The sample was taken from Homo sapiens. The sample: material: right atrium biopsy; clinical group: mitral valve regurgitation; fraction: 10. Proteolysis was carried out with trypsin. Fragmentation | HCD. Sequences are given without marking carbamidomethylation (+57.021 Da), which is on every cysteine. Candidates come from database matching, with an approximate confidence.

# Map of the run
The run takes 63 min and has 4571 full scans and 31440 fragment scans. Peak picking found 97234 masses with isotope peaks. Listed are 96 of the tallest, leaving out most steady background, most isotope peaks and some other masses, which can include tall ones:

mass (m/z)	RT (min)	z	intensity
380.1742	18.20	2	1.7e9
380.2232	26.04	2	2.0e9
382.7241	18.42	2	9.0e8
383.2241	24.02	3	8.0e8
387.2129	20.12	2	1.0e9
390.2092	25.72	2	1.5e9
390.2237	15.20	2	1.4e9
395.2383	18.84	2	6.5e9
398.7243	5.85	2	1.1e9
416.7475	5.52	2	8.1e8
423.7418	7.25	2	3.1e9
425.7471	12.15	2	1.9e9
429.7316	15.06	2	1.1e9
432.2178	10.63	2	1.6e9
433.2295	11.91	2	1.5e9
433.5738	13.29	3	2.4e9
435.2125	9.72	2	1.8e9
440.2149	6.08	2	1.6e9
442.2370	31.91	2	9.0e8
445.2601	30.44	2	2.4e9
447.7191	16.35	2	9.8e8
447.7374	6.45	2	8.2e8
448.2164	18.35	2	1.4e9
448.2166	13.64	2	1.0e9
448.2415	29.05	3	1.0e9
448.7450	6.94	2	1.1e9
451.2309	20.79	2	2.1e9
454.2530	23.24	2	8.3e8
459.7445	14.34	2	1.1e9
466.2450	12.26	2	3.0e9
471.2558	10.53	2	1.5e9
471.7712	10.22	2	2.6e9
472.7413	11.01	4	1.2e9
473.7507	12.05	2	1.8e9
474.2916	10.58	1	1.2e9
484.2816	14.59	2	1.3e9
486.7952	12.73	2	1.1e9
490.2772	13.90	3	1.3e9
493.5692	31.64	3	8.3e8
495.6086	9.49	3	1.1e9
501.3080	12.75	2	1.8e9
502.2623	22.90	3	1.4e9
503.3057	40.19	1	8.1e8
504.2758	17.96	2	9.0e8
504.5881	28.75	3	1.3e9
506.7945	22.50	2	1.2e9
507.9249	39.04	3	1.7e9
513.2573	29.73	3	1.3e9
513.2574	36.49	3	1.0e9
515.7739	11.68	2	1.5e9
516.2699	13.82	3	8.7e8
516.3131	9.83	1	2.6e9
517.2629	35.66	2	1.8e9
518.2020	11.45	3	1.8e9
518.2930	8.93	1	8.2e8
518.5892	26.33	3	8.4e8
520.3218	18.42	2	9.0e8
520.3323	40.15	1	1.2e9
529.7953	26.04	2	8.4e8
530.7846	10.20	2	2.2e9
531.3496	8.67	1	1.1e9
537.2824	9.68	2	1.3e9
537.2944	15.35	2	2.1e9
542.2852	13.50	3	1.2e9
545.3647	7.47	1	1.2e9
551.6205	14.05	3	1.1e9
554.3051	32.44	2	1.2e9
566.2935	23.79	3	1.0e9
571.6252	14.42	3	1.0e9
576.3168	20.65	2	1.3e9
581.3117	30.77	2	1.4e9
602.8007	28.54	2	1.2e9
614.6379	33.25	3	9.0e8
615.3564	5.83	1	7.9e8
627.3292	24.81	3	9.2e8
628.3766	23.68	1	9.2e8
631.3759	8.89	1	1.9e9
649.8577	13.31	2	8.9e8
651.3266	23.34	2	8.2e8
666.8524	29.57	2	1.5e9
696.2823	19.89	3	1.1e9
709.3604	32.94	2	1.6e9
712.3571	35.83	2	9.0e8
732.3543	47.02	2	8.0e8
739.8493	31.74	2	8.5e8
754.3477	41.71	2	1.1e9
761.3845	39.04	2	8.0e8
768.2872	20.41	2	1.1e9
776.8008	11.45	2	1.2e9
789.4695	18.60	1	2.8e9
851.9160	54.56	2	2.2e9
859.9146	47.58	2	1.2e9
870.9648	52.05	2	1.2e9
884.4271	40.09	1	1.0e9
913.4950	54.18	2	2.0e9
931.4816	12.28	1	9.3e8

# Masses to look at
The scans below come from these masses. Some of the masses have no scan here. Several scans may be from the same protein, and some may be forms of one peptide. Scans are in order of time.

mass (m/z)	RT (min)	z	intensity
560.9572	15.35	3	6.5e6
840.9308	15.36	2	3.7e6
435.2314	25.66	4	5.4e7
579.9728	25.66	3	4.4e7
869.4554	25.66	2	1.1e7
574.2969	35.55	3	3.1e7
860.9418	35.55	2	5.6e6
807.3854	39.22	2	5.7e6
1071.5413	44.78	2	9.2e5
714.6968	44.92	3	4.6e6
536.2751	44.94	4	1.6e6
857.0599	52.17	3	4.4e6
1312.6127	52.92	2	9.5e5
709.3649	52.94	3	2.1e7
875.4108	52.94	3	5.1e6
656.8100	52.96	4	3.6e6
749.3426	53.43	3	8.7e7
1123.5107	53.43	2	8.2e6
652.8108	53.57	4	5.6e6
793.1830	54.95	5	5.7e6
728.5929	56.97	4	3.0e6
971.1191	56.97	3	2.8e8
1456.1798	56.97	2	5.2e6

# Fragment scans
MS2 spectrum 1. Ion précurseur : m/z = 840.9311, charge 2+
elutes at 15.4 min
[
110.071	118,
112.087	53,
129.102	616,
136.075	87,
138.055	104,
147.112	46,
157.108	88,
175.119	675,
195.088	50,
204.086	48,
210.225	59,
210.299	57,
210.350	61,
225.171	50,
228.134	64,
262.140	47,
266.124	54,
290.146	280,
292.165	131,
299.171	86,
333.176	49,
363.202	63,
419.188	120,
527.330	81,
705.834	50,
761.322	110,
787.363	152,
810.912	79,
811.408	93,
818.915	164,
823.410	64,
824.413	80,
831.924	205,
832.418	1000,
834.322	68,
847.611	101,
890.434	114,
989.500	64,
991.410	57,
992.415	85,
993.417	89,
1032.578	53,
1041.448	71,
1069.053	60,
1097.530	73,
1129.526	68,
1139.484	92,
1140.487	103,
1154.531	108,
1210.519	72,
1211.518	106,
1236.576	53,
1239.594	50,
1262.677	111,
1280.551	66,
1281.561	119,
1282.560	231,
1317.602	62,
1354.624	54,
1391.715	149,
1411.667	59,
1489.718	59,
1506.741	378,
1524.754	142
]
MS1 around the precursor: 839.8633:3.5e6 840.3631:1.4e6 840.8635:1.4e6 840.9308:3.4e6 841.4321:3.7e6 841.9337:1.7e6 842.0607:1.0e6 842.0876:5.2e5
Peptide: RIKELTYQTEEDR
Chance of being right: 99%
Assignments:
precursor-17^2	832.418
y(1)	175.119
b(12)	1506.741
y(2)	290.146
precursor-18^2	831.924
b(11)	1391.715
y(12)	1524.754
y(3)	419.188
b(10)	1262.677
y(9)	1154.531
y(1)-18	157.108
immonium Y	136.075
b(4)	527.330
y(8)	1041.448
b(12)-17	1489.718
y(11)	1411.667
immonium R-17	112.087
b(8)	1032.578

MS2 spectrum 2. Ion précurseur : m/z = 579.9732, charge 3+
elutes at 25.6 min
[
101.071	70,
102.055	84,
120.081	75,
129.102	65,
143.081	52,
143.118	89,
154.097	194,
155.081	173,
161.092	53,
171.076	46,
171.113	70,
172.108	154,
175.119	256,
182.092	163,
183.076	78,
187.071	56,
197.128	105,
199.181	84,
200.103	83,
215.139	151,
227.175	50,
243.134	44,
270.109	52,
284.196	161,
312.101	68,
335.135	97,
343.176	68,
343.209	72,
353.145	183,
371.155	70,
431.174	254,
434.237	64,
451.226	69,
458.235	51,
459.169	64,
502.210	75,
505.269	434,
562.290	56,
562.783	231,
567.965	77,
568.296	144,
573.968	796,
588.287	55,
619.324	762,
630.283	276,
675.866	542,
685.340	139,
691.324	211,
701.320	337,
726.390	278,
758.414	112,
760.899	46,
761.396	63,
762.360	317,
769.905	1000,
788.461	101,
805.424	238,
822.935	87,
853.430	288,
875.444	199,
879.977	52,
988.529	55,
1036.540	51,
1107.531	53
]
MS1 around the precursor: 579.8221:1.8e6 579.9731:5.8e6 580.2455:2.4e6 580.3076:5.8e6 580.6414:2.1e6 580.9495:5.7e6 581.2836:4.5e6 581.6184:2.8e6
Peptide: QASTLIDRPAPHFER
Chance of being right: 99%
Assignments:
y(13)^2	769.905
precursor-18^3	573.968
y(10)^2	619.324
y(11)^2	675.866
y(8)^2	505.269
y(7)	853.430
y(12)^2	726.390
y(1)	175.119
y(14)^2	805.424
y(9)^2	562.783
b(2)-18	182.092
a(2)	172.108
TL internal	215.139
y(5)	685.340
TL-18 internal	197.128
immonium E	102.055
LI-28 internal	199.181
b(2)	200.103
b(2)-17	183.076
immonium F	120.081
a(1)	101.071
b(4)-17	371.155
y(3)	451.226
y(5)^2	343.176
b(8)-18^2	434.237
y(13)-17^2	761.396
y(4)	588.287
y(9)-17	1107.531
b(3)-17	270.109
b(10)-17	1036.540
LI internal	227.175
y(13)-18^2	760.899

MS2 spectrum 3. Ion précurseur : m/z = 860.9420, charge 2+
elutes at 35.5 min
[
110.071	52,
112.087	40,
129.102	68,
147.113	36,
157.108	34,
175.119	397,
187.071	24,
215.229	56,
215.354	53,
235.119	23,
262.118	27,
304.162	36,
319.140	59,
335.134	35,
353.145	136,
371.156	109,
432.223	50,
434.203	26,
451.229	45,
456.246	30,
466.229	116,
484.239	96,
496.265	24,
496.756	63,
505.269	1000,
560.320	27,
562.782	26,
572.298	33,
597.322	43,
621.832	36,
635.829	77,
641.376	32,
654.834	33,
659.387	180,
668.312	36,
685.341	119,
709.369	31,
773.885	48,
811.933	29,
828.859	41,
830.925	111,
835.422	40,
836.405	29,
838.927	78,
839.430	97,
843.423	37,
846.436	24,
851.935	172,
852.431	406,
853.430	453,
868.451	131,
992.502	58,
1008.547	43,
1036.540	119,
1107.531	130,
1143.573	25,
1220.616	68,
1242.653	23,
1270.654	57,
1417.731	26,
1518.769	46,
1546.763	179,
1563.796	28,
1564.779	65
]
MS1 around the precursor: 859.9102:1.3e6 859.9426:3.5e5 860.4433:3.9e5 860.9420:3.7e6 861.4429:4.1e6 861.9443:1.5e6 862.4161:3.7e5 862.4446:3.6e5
Relative to scan 2, this peptide measures about 17.03 Da lighter. The peaks in common include that scan's y(1), y(3), y(5), y(7), y(8)^2 and y(9)^2.
Peptide: [Gln->pyro-Glu]-QASTLIDRPAPHFER
Chance of being right: 99%
Assignments:
y(8)^2	505.269
y(7)	853.430
precursor-17^2	852.431
y(1)	175.119
b(14)	1546.763
precursor-18^2	851.935
b(4)-18	353.145
b(8)	868.451
y(9)-17	1107.531
y(5)	685.341
b(10)	1036.540
b(5)-18	466.229
b(4)	371.156
b(5)	484.239
b(12)^2	635.829
y(10)-17	1220.616
y(8)-17^2	496.756
y(8)-17	992.502
b(12)	1270.654
immonium H	110.071
b(14)^2	773.885
a(14)	1518.769
y(3)	451.229
a(10)	1008.547
b(6)	597.322
immonium R-17	112.087
y(7)-18	835.422
y(5)-17	668.312
y(2)	304.162
y(1)-18	157.108
b(13)^2	709.369
a(5)	456.246
y(7)-17	836.405
y(9)^2	562.782
b(13)	1417.731
y(3)-17	434.203
y(8)-18^2	496.265
a(12)	1242.653
PH internal	235.119

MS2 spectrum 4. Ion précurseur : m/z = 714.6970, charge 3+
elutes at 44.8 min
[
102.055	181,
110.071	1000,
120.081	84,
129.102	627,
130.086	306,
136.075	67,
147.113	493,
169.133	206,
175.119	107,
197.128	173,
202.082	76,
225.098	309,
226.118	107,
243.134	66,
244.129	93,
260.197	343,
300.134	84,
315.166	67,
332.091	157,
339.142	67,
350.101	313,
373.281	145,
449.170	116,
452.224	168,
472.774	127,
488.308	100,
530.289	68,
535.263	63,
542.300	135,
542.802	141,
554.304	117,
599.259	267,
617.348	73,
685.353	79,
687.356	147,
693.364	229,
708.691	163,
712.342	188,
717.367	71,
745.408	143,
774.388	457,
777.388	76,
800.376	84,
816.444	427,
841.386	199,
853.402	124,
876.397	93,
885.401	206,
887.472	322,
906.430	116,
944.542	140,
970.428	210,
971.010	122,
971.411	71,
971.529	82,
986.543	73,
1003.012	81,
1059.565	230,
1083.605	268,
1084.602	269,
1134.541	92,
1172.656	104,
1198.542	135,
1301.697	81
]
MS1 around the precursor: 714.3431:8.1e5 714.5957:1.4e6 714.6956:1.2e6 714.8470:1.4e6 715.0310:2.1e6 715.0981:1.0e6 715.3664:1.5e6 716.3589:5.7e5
Peptide: HSNLM[Oxidation]LEELDKAQEDILK
Chance of being right: 99%
Assignments:
immonium H	110.071
y(1)-18	129.102
y(1)	147.113
y(7)	816.444
y(2)	260.197
b(2)	225.098
y(1)-17	130.086
b(5)	599.259
y(9)	1059.565
precursor-64^3	693.364
b(8)	970.428
b(15)^2	885.401
b(7)	841.386
b(6)	712.342
immonium E	102.055
b(4)	452.224
precursor-18^3	708.691
y(3)	373.281
y(6)	745.408
y(8)	944.542
b(10)	1198.542
y(8)^2	472.774
y(17)-64^2	971.010
b(8)-64	906.430
y(10)	1172.656
y(4)	488.308
b(15)-18^2	876.397
DK internal	244.129
b(10)-64	1134.541
b(5)^2	300.134
y(11)	1301.697
y(17)^2	1003.012
b(7)-64	777.388
SN internal	202.082
y(5)	617.348
y(9)^2	530.289
SNL internal	315.166
b(3)	339.142
LE internal	243.134
b(5)-64	535.263

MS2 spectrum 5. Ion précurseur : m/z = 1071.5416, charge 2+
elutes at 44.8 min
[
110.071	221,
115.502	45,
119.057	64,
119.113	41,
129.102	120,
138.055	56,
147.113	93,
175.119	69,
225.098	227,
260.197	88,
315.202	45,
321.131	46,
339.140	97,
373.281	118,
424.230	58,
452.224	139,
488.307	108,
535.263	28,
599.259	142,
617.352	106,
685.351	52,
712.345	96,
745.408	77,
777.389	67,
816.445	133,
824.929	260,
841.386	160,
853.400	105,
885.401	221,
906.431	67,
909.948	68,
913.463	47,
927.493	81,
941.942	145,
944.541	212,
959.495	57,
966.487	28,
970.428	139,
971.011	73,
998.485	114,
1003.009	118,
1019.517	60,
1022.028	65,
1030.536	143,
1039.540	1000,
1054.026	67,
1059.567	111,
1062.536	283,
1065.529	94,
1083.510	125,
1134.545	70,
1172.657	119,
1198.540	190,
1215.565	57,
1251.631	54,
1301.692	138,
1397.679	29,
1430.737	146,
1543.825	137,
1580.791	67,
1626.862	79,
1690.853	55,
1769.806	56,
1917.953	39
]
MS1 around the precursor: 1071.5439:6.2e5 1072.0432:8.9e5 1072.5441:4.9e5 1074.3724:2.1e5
Same neutral mass as scan 4, at another charge and at about the same time. Shared peaks include scan 4's y(5), y(6), y(7), y(8), y(9), y(10), y(11) and y(17)^2.
Peptide: HSNLM[Oxidation]LEELDKAQEDILK
Chance of being right: 99%
Assignments:
precursor-64^2	1039.540
precursor-18^2	1062.536
b(2)	225.098
immonium H	110.071
b(15)^2	885.401
y(8)	944.541
b(10)	1198.540
b(7)	841.386
y(12)	1430.737
b(16)^2	941.942
b(5)	599.259
b(8)	970.428
b(4)	452.224
y(11)	1301.692
y(13)	1543.825
y(7)	816.445
b(9)	1083.510
y(1)-18	129.102
y(10)	1172.657
y(3)	373.281
y(17)^2	1003.009
b(17)^2	998.485
y(9)	1059.567
y(4)	488.307
y(5)	617.352
b(3)	339.140
b(6)	712.345
y(1)	147.113
y(2)	260.197
y(16)-64^2	927.493
y(14)-64	1626.862
y(6)	745.408
y(17)-64^2	971.011
b(10)-64	1134.545
b(8)-64	906.431
b(7)-64	777.389
b(9)-64	1019.517
a(4)	424.230
y(16)^2	959.495
b(15)	1769.806
y(14)	1690.853
b(3)-18	321.131
b(12)	1397.679
b(5)-64	535.263

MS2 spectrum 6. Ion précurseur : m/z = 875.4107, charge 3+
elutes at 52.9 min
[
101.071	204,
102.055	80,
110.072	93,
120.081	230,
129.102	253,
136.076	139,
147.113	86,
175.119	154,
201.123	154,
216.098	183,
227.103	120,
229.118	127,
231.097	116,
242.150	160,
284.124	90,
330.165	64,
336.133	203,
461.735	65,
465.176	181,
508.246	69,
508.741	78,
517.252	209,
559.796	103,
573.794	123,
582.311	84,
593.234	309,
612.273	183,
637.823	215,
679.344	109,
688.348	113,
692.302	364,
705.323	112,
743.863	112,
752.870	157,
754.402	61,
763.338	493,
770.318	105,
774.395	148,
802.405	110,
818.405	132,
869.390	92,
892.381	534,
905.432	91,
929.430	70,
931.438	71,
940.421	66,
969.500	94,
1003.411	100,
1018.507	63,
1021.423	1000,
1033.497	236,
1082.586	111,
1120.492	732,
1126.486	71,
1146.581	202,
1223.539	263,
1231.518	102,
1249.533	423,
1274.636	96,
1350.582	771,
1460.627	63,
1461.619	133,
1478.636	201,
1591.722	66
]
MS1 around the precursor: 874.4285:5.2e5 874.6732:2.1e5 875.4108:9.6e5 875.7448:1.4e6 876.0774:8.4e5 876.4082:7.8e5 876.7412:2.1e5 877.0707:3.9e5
Peptide: KKM[Oxidation]DADLSQLQTEVEEAVQ[Deamidated]ECR
Chance of being right: 90%
Assignments:
y(8)	1021.423
y(11)	1350.582
y(9)	1120.492
y(7)	892.381
y(6)	763.338
y(10)	1249.533
y(5)	692.302
y(4)	593.234
b(2)^2	129.102
b(9)	1033.497
b(11)^2	637.823
b(9)^2	517.252
immonium Q	101.071
b(10)	1146.581
y(12)	1478.636
SQ internal	216.098
QL internal	242.150
b(13)^2	752.870
y(1)	175.119
LS internal	201.123
y(12)-17	1461.619
b(7)	818.405
DL internal	229.118
b(10)^2	573.794
TE internal	231.097
b(12)^2	688.348
b(13)-18^2	743.863
b(6)	705.323
b(10)-64	1082.586
b(14)^2	802.405
b(12)-18^2	679.344
y(10)-18	1231.518
y(8)-18	1003.411
b(11)	1274.636
b(9)-64	969.500
b(8)	905.432
immonium E	102.055
b(9)-17^2	508.741
b(16)^2	931.438
b(9)-18^2	508.246
y(13)	1591.722
TEV internal	330.165
y(12)-18	1460.627

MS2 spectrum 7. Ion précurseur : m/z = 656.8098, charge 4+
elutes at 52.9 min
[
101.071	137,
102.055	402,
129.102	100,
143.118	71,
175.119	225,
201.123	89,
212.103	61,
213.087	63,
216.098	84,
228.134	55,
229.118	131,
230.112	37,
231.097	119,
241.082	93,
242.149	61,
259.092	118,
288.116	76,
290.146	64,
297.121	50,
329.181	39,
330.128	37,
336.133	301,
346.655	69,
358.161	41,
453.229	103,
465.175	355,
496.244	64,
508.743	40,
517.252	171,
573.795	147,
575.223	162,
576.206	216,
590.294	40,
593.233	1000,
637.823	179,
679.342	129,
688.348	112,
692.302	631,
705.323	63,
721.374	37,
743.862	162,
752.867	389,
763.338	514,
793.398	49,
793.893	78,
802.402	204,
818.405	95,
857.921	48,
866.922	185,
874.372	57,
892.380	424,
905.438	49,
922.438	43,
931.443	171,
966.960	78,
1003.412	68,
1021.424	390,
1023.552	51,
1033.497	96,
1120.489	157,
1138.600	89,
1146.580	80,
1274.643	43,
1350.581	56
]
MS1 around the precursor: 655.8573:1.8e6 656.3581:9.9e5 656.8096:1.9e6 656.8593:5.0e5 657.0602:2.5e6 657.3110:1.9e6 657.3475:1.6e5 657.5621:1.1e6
The same neutral mass as scan 6, at another charge and at about the same time. Shared peaks include scan 6's y(1), y(4), y(5), y(6), y(7), y(8), y(9) and y(11).
Peptide: KKM[Oxidation]DADLSQLQTEVEEAVQ[Deamidated]ECR
Chance of being right: 80%
Alternative assignments: other, 20%
Assignments:
y(4)	593.233
y(5)	692.302
y(6)	763.338
y(7)	892.380
immonium E	102.055
y(8)	1021.424
b(13)^2	752.867
y(1)	175.119
y(4)-17	576.206
b(14)^2	802.402
b(15)^2	866.922
b(11)^2	637.823
b(16)^2	931.443
b(9)^2	517.252
b(13)-18^2	743.862
y(4)-18	575.223
y(9)	1120.489
b(10)^2	573.795
immonium Q	101.071
DL internal	229.118
b(12)-18^2	679.342
TE internal	231.097
EE internal	259.092
b(12)^2	688.348
b(2)^2	129.102
b(9)	1033.497
b(7)	818.405
EE-18 internal	241.082
LS internal	201.123
SQ internal	216.098
b(10)	1146.580
b(17)^2	966.960
b(14)-17^2	793.893
y(4)-18^2	288.116
y(5)^2	346.655
y(8)-18	1003.412
TE-18 internal	213.087
b(6)	705.323
QT-18 internal	212.103
QL internal	242.149
y(7)-18	874.372
y(11)	1350.581
y(4)^2	297.121
b(8)	905.438
b(14)-18^2	793.398
b(15)-18^2	857.921
b(11)	1274.643
b(16)-18^2	922.438
EVE internal	358.161
b(9)-17^2	508.743
b(5)	590.294
LSQ internal	329.181
EEA internal	330.128
QT internal	230.112

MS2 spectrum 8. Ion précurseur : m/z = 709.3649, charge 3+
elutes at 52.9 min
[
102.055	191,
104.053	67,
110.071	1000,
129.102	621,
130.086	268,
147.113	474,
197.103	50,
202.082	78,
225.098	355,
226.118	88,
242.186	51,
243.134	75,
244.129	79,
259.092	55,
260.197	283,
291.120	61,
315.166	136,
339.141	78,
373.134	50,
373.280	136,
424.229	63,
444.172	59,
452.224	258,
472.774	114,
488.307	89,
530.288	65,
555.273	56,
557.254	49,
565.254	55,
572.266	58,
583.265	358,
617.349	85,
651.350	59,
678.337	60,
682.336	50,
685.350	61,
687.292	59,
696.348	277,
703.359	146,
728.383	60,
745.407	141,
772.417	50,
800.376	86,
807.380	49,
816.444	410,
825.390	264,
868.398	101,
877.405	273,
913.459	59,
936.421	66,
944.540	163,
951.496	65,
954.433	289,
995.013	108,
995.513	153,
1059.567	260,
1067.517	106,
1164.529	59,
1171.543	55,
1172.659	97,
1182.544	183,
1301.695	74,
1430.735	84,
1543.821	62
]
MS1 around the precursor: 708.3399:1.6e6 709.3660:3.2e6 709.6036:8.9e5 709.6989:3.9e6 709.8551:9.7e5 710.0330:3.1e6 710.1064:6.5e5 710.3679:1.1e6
Relative to scan 5, the neutral mass is about 16.00 Da lighter. Shared peaks include scan 5's y(6), y(7), y(8), y(9), y(10), y(11), y(12) and y(13). Shifted by that mass: scan 5's b(5) to 583.265, b(6) to 696.348, b(7) to 825.390, b(8) to 954.433, b(9) to 1067.517.
Peptide: HSNLMLEELDKAQEDILK
Chance of being right: 99%
Assignments:
immonium H	110.071
y(1)-18	129.102
y(1)	147.113
y(7)	816.444
b(5)	583.265
b(2)	225.098
b(8)	954.433
y(2)	260.197
b(6)	696.348
b(15)^2	877.405
y(1)-17	130.086
b(7)	825.390
y(9)	1059.567
b(4)	452.224
immonium E	102.055
b(10)	1182.544
y(8)	944.540
y(17)^2 isotope	995.513
precursor-18^3	703.359
y(6)	745.407
SNL internal	315.166
y(3)	373.280
y(8)^2	472.774
y(17)^2	995.013
b(9)	1067.517
b(15)-18^2	868.398
y(10)	1172.659
y(4)	488.307
y(5)	617.349
y(12)	1430.735
DK internal	244.129
SN internal	202.082
b(3)	339.141
LE internal	243.134
y(11)	1301.695
immonium M	104.053
b(8)-18	936.421
y(16)^2	951.496
y(9)^2	530.288
a(4)	424.229
y(13)	1543.821
b(6)-18	678.337
y(6)-17	728.383
AQED internal	444.172
b(10)-18	1164.529
y(11)^2	651.350
a(5)	555.273
b(5)-18	565.254
EE internal	259.092
y(2)-18	242.186
QED internal	373.134
b(12)-18^2	682.336
a(2)	197.103
y(13)^2	772.417
b(7)-18	807.380

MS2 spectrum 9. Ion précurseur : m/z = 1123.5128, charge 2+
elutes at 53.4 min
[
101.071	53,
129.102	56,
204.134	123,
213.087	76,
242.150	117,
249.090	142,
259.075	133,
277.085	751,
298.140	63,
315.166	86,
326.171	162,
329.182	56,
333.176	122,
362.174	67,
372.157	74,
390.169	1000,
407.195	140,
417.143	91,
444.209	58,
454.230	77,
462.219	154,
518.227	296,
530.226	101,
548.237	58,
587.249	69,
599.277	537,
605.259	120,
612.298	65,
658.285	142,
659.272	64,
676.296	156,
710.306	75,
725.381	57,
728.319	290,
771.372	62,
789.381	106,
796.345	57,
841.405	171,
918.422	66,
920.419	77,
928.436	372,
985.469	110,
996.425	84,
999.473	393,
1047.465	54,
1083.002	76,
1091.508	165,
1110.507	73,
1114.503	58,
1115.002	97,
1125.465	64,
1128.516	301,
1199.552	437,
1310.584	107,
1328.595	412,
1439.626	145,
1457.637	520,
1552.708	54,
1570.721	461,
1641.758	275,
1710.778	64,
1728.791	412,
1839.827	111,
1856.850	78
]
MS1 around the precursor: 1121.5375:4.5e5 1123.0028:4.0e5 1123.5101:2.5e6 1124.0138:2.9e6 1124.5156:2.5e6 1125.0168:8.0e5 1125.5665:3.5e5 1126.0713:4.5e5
Peptide: M[Oxidation]ELQSALEEAEASLEHEEGK
Chance of being right: 99%
Assignments:
b(3)	390.169
b(2)	277.085
y(5)	599.277
y(13)	1457.637
y(14)	1570.721
y(11)	1199.552
y(16)	1728.791
y(12)	1328.595
y(9)	999.473
y(8)	928.436
y(10)	1128.516
b(4)	518.227
y(6)	728.319
y(15)	1641.758
y(7)	841.405
precursor-64^2	1091.508
b(3)-64	326.171
b(6)	676.296
y(4)	462.219
y(13)-18	1439.626
a(2)	249.090
b(6)-18	658.285
b(2)-18	259.075
y(2)	204.134
y(3)	333.176
b(5)	605.259
LQ internal	242.150
y(17)-17	1839.827
y(18)^2	985.469
y(12)-18	1310.584
b(7)	789.381
precursor-17^2	1115.002
y(3)-18	315.166
y(17)	1856.850
y(17)-17^2	920.419
b(4)-64	454.230
b(2)-64	213.087
y(6)-18	710.306
b(3)-18	372.157
y(10)-18	1110.507
b(5)-18	587.249
a(3)	362.174
b(8)	918.422
b(6)-64	612.298
y(16)-18	1710.778
b(6)-17	659.272
b(7)-18	771.372
precursor-18^2	1114.503
y(4)-18	444.209
b(7)-64	725.381
y(1)-18	129.102
LQS internal	329.182
y(14)-18	1552.708
b(9)	1047.465
immonium Q	101.071

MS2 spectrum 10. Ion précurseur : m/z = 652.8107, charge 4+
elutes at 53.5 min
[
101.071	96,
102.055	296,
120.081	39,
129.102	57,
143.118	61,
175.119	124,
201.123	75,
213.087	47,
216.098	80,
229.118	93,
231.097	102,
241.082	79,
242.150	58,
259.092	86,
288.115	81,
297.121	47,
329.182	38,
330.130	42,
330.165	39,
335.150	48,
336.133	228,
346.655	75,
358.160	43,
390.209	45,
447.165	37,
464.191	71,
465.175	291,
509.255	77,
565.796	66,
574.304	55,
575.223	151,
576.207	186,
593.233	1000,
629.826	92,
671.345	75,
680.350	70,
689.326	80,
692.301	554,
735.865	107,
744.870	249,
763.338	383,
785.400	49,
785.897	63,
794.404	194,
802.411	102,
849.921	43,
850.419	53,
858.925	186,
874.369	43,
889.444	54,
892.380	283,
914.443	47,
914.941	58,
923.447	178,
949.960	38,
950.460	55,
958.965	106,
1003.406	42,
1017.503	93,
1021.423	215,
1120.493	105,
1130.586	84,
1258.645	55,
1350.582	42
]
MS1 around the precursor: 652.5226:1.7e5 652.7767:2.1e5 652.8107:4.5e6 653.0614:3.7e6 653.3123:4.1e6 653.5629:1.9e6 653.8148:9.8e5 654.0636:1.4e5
Against scan 6, the neutral mass is about 16.00 Da lighter. Recurring here: scan 6's y(1), y(4), y(5), y(6), y(7), y(8), y(9) and y(11). Shifted by that mass, divided by the ion's charge: that scan's b(6) to 689.326, b(7) to 802.411, b(8) to 889.444, b(9) to 1017.503, b(9)^2 to 509.255.
Peptide: KKMDADLSQLQTEVEEAVQ[Deamidated]ECR
Chance of being right: 75%
Alternative assignments: other, 25%
Assignments:
y(4)	593.233
y(5)	692.301
y(6)	763.338
immonium E	102.055
y(7)	892.380
b(13)^2	744.870
y(8)	1021.423
b(14)^2	794.404
y(4)-17	576.207
b(15)^2	858.925
b(16)^2	923.447
y(4)-18	575.223
y(1)	175.119
b(13)-18^2	735.865
b(17)^2	958.965
y(9)	1120.493
TE internal	231.097
b(7)	802.411
immonium Q	101.071
DL internal	229.118
b(9)	1017.503
b(11)^2	629.826
EE internal	259.092
b(10)	1130.586
y(4)-18^2	288.115
SQ internal	216.098
b(6)	689.326
EE-18 internal	241.082
b(9)^2	509.255
y(5)^2	346.655
LS internal	201.123
b(12)-18^2	671.345
y(3)	464.191
b(12)^2	680.350
b(10)^2	565.796
b(14)-17^2	785.897
QL internal	242.150
b(16)-17^2	914.941
b(2)^2	129.102
b(11)	1258.645
b(5)	574.304
b(17)-17^2	950.460
b(8)	889.444
b(15)-17^2	850.419
y(2)	335.150
y(4)^2	297.121
b(16)-18^2	914.443
TE-18 internal	213.087
y(7)-18	874.369
EVE internal	358.160
b(15)-18^2	849.921
y(11)	1350.582
EEA internal	330.130
y(8)-18	1003.406
TEV internal	330.165
LSQ internal	329.182
b(17)-18^2	949.960
y(3)-17	447.165

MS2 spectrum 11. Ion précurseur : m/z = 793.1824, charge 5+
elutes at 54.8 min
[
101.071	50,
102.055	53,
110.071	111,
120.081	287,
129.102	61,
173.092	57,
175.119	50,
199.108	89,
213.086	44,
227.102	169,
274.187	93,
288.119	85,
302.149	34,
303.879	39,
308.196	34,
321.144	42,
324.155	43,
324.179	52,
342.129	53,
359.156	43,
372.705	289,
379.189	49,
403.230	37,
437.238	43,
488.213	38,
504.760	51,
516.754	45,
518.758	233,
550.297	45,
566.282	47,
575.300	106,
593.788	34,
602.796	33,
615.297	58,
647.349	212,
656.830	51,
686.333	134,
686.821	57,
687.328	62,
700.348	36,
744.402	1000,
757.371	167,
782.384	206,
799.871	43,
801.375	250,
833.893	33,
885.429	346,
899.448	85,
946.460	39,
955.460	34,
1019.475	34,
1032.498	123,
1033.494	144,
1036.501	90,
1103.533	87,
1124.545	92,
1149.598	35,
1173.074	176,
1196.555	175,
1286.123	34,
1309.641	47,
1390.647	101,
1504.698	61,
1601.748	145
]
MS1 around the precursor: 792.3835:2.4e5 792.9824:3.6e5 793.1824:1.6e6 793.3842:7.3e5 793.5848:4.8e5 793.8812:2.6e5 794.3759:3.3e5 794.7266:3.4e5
Peptide: not identified

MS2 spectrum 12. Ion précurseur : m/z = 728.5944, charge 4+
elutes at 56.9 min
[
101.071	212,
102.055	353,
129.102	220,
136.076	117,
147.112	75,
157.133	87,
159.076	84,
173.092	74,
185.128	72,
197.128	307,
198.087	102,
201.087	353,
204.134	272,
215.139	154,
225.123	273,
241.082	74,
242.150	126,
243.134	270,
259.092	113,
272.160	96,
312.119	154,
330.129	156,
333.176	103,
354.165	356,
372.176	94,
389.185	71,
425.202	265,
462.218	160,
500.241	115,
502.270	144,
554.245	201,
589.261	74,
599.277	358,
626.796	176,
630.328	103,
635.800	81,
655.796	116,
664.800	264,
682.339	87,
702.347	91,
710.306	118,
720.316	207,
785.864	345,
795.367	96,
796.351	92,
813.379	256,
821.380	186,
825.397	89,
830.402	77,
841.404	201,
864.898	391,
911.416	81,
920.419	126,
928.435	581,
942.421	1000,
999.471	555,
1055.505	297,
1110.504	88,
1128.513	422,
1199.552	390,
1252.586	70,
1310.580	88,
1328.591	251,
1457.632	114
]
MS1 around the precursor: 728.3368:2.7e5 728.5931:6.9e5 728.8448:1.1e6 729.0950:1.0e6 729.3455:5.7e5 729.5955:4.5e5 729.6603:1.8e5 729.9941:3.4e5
Relative to scan 9, the neutral mass is about 665.34 Da heavier. Recurring here: scan 9's y(5), y(7), y(8), y(9), y(10), y(11), y(12) and y(13). Moved by the same mass: that scan's b(2) to 942.421 (b(8) here), b(3) to 1055.505 (b(9) here).
Peptide: [Gln->pyro-Glu]-QLEAEKMELQSALEEAEASLEHEEGK
Chance of being right: 99%
Assignments:
b(8)	942.421
y(8)	928.435
y(9)	999.471
y(10)	1128.513
y(16)^2	864.898
y(11)	1199.552
y(5)	599.277
b(3)	354.165
immonium E	102.055
EA internal	201.087
y(14)^2	785.864
a(2)	197.128
b(9)	1055.505
b(2)	225.123
y(2)	204.134
LE internal	243.134
b(4)	425.202
y(12)^2	664.800
b(7)	813.379
y(12)	1328.591
y(1)-18	129.102
immonium Q	101.071
y(13)-18^2	720.316
b(5)	554.245
y(7)	841.404
y(15)^2	821.380
b(11)-18^2	626.796
y(4)	462.218
EAE internal	330.129
LE-28 internal	215.139
EAE-18 internal	312.119
KMEL internal	502.270
y(17)-17^2	920.419
LQ internal	242.150
y(6)-18	710.306
y(12)-18^2	655.796
y(9)^2	500.241
y(13)	1457.632
EE internal	259.092
y(3)	333.176
b(7)-18	795.367
SAL internal	272.160
LEE internal	372.176
b(7)-17	796.351
y(10)-18	1110.504
y(12)-18	1310.580
b(6)	682.339
AL-28 internal	157.133
SA internal	159.076
b(11)^2	635.800
y(8)-17	911.416
y(1)	147.112
EE-18 internal	241.082
EA-28 internal	173.092
AL internal	185.128
EKM internal	389.185
b(11)-18	1252.586

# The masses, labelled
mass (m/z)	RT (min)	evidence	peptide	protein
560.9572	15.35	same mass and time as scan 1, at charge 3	RIKELTYQTEEDR	MYH7
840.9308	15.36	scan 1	RIKELTYQTEEDR	MYH7
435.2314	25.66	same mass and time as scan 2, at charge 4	QASTLIDRPAPHFER	EPB41L2
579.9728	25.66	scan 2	QASTLIDRPAPHFER	EPB41L2
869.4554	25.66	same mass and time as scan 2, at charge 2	QASTLIDRPAPHFER	EPB41L2
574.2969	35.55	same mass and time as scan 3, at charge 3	[Gln->pyro-Glu]-QASTLIDRPAPHFER	EPB41L2
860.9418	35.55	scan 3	[Gln->pyro-Glu]-QASTLIDRPAPHFER	EPB41L2
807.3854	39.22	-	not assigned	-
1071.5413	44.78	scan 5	HSNLM[Oxidation]LEELDKAQEDILK	EPB41L2
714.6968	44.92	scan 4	HSNLM[Oxidation]LEELDKAQEDILK	EPB41L2
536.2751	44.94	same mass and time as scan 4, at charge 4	HSNLM[Oxidation]LEELDKAQEDILK	EPB41L2
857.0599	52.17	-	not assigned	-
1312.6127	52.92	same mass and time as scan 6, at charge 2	KKM[Oxidation]DADLSQLQTEVEEAVQ[Deamidated]ECR	MYH7
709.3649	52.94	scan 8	HSNLMLEELDKAQEDILK	EPB41L2
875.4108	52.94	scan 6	KKM[Oxidation]DADLSQLQTEVEEAVQ[Deamidated]ECR	MYH7
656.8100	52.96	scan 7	KKM[Oxidation]DADLSQLQTEVEEAVQ[Deamidated]ECR (uncertain)	MYH7, if the peptide is right
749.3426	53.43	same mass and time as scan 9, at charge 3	M[Oxidation]ELQSALEEAEASLEHEEGK	MYH7
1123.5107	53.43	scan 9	M[Oxidation]ELQSALEEAEASLEHEEGK	MYH7
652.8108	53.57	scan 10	KKMDADLSQLQTEVEEAVQ[Deamidated]ECR (uncertain)	MYH7, if the peptide is right
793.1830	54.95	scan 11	not assigned	-
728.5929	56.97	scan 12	[Gln->pyro-Glu]-QLEAEKMELQSALEEAEASLEHEEGK	MYH7
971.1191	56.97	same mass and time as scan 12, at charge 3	[Gln->pyro-Glu]-QLEAEKMELQSALEEAEASLEHEEGK	MYH7
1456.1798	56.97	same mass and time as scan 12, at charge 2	[Gln->pyro-Glu]-QLEAEKMELQSALEEAEASLEHEEGK	MYH7

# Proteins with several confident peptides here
- Scans 1, 6, 9 and 12: 4 peptides of Myosin-7 (MYH7, P12883). These scans cover residues 1532-1557, 1728-1749 and 1846-1858 of its 1935 residues. Scans 7 and 10 may belong here too.
- Scans 2, 3, 4, 5 and 8: 2 peptides of Band 4.1-like protein 2 (EPB41L2, O43491). These scans cover residues 527-541 and 626-643 of its 1005 residues.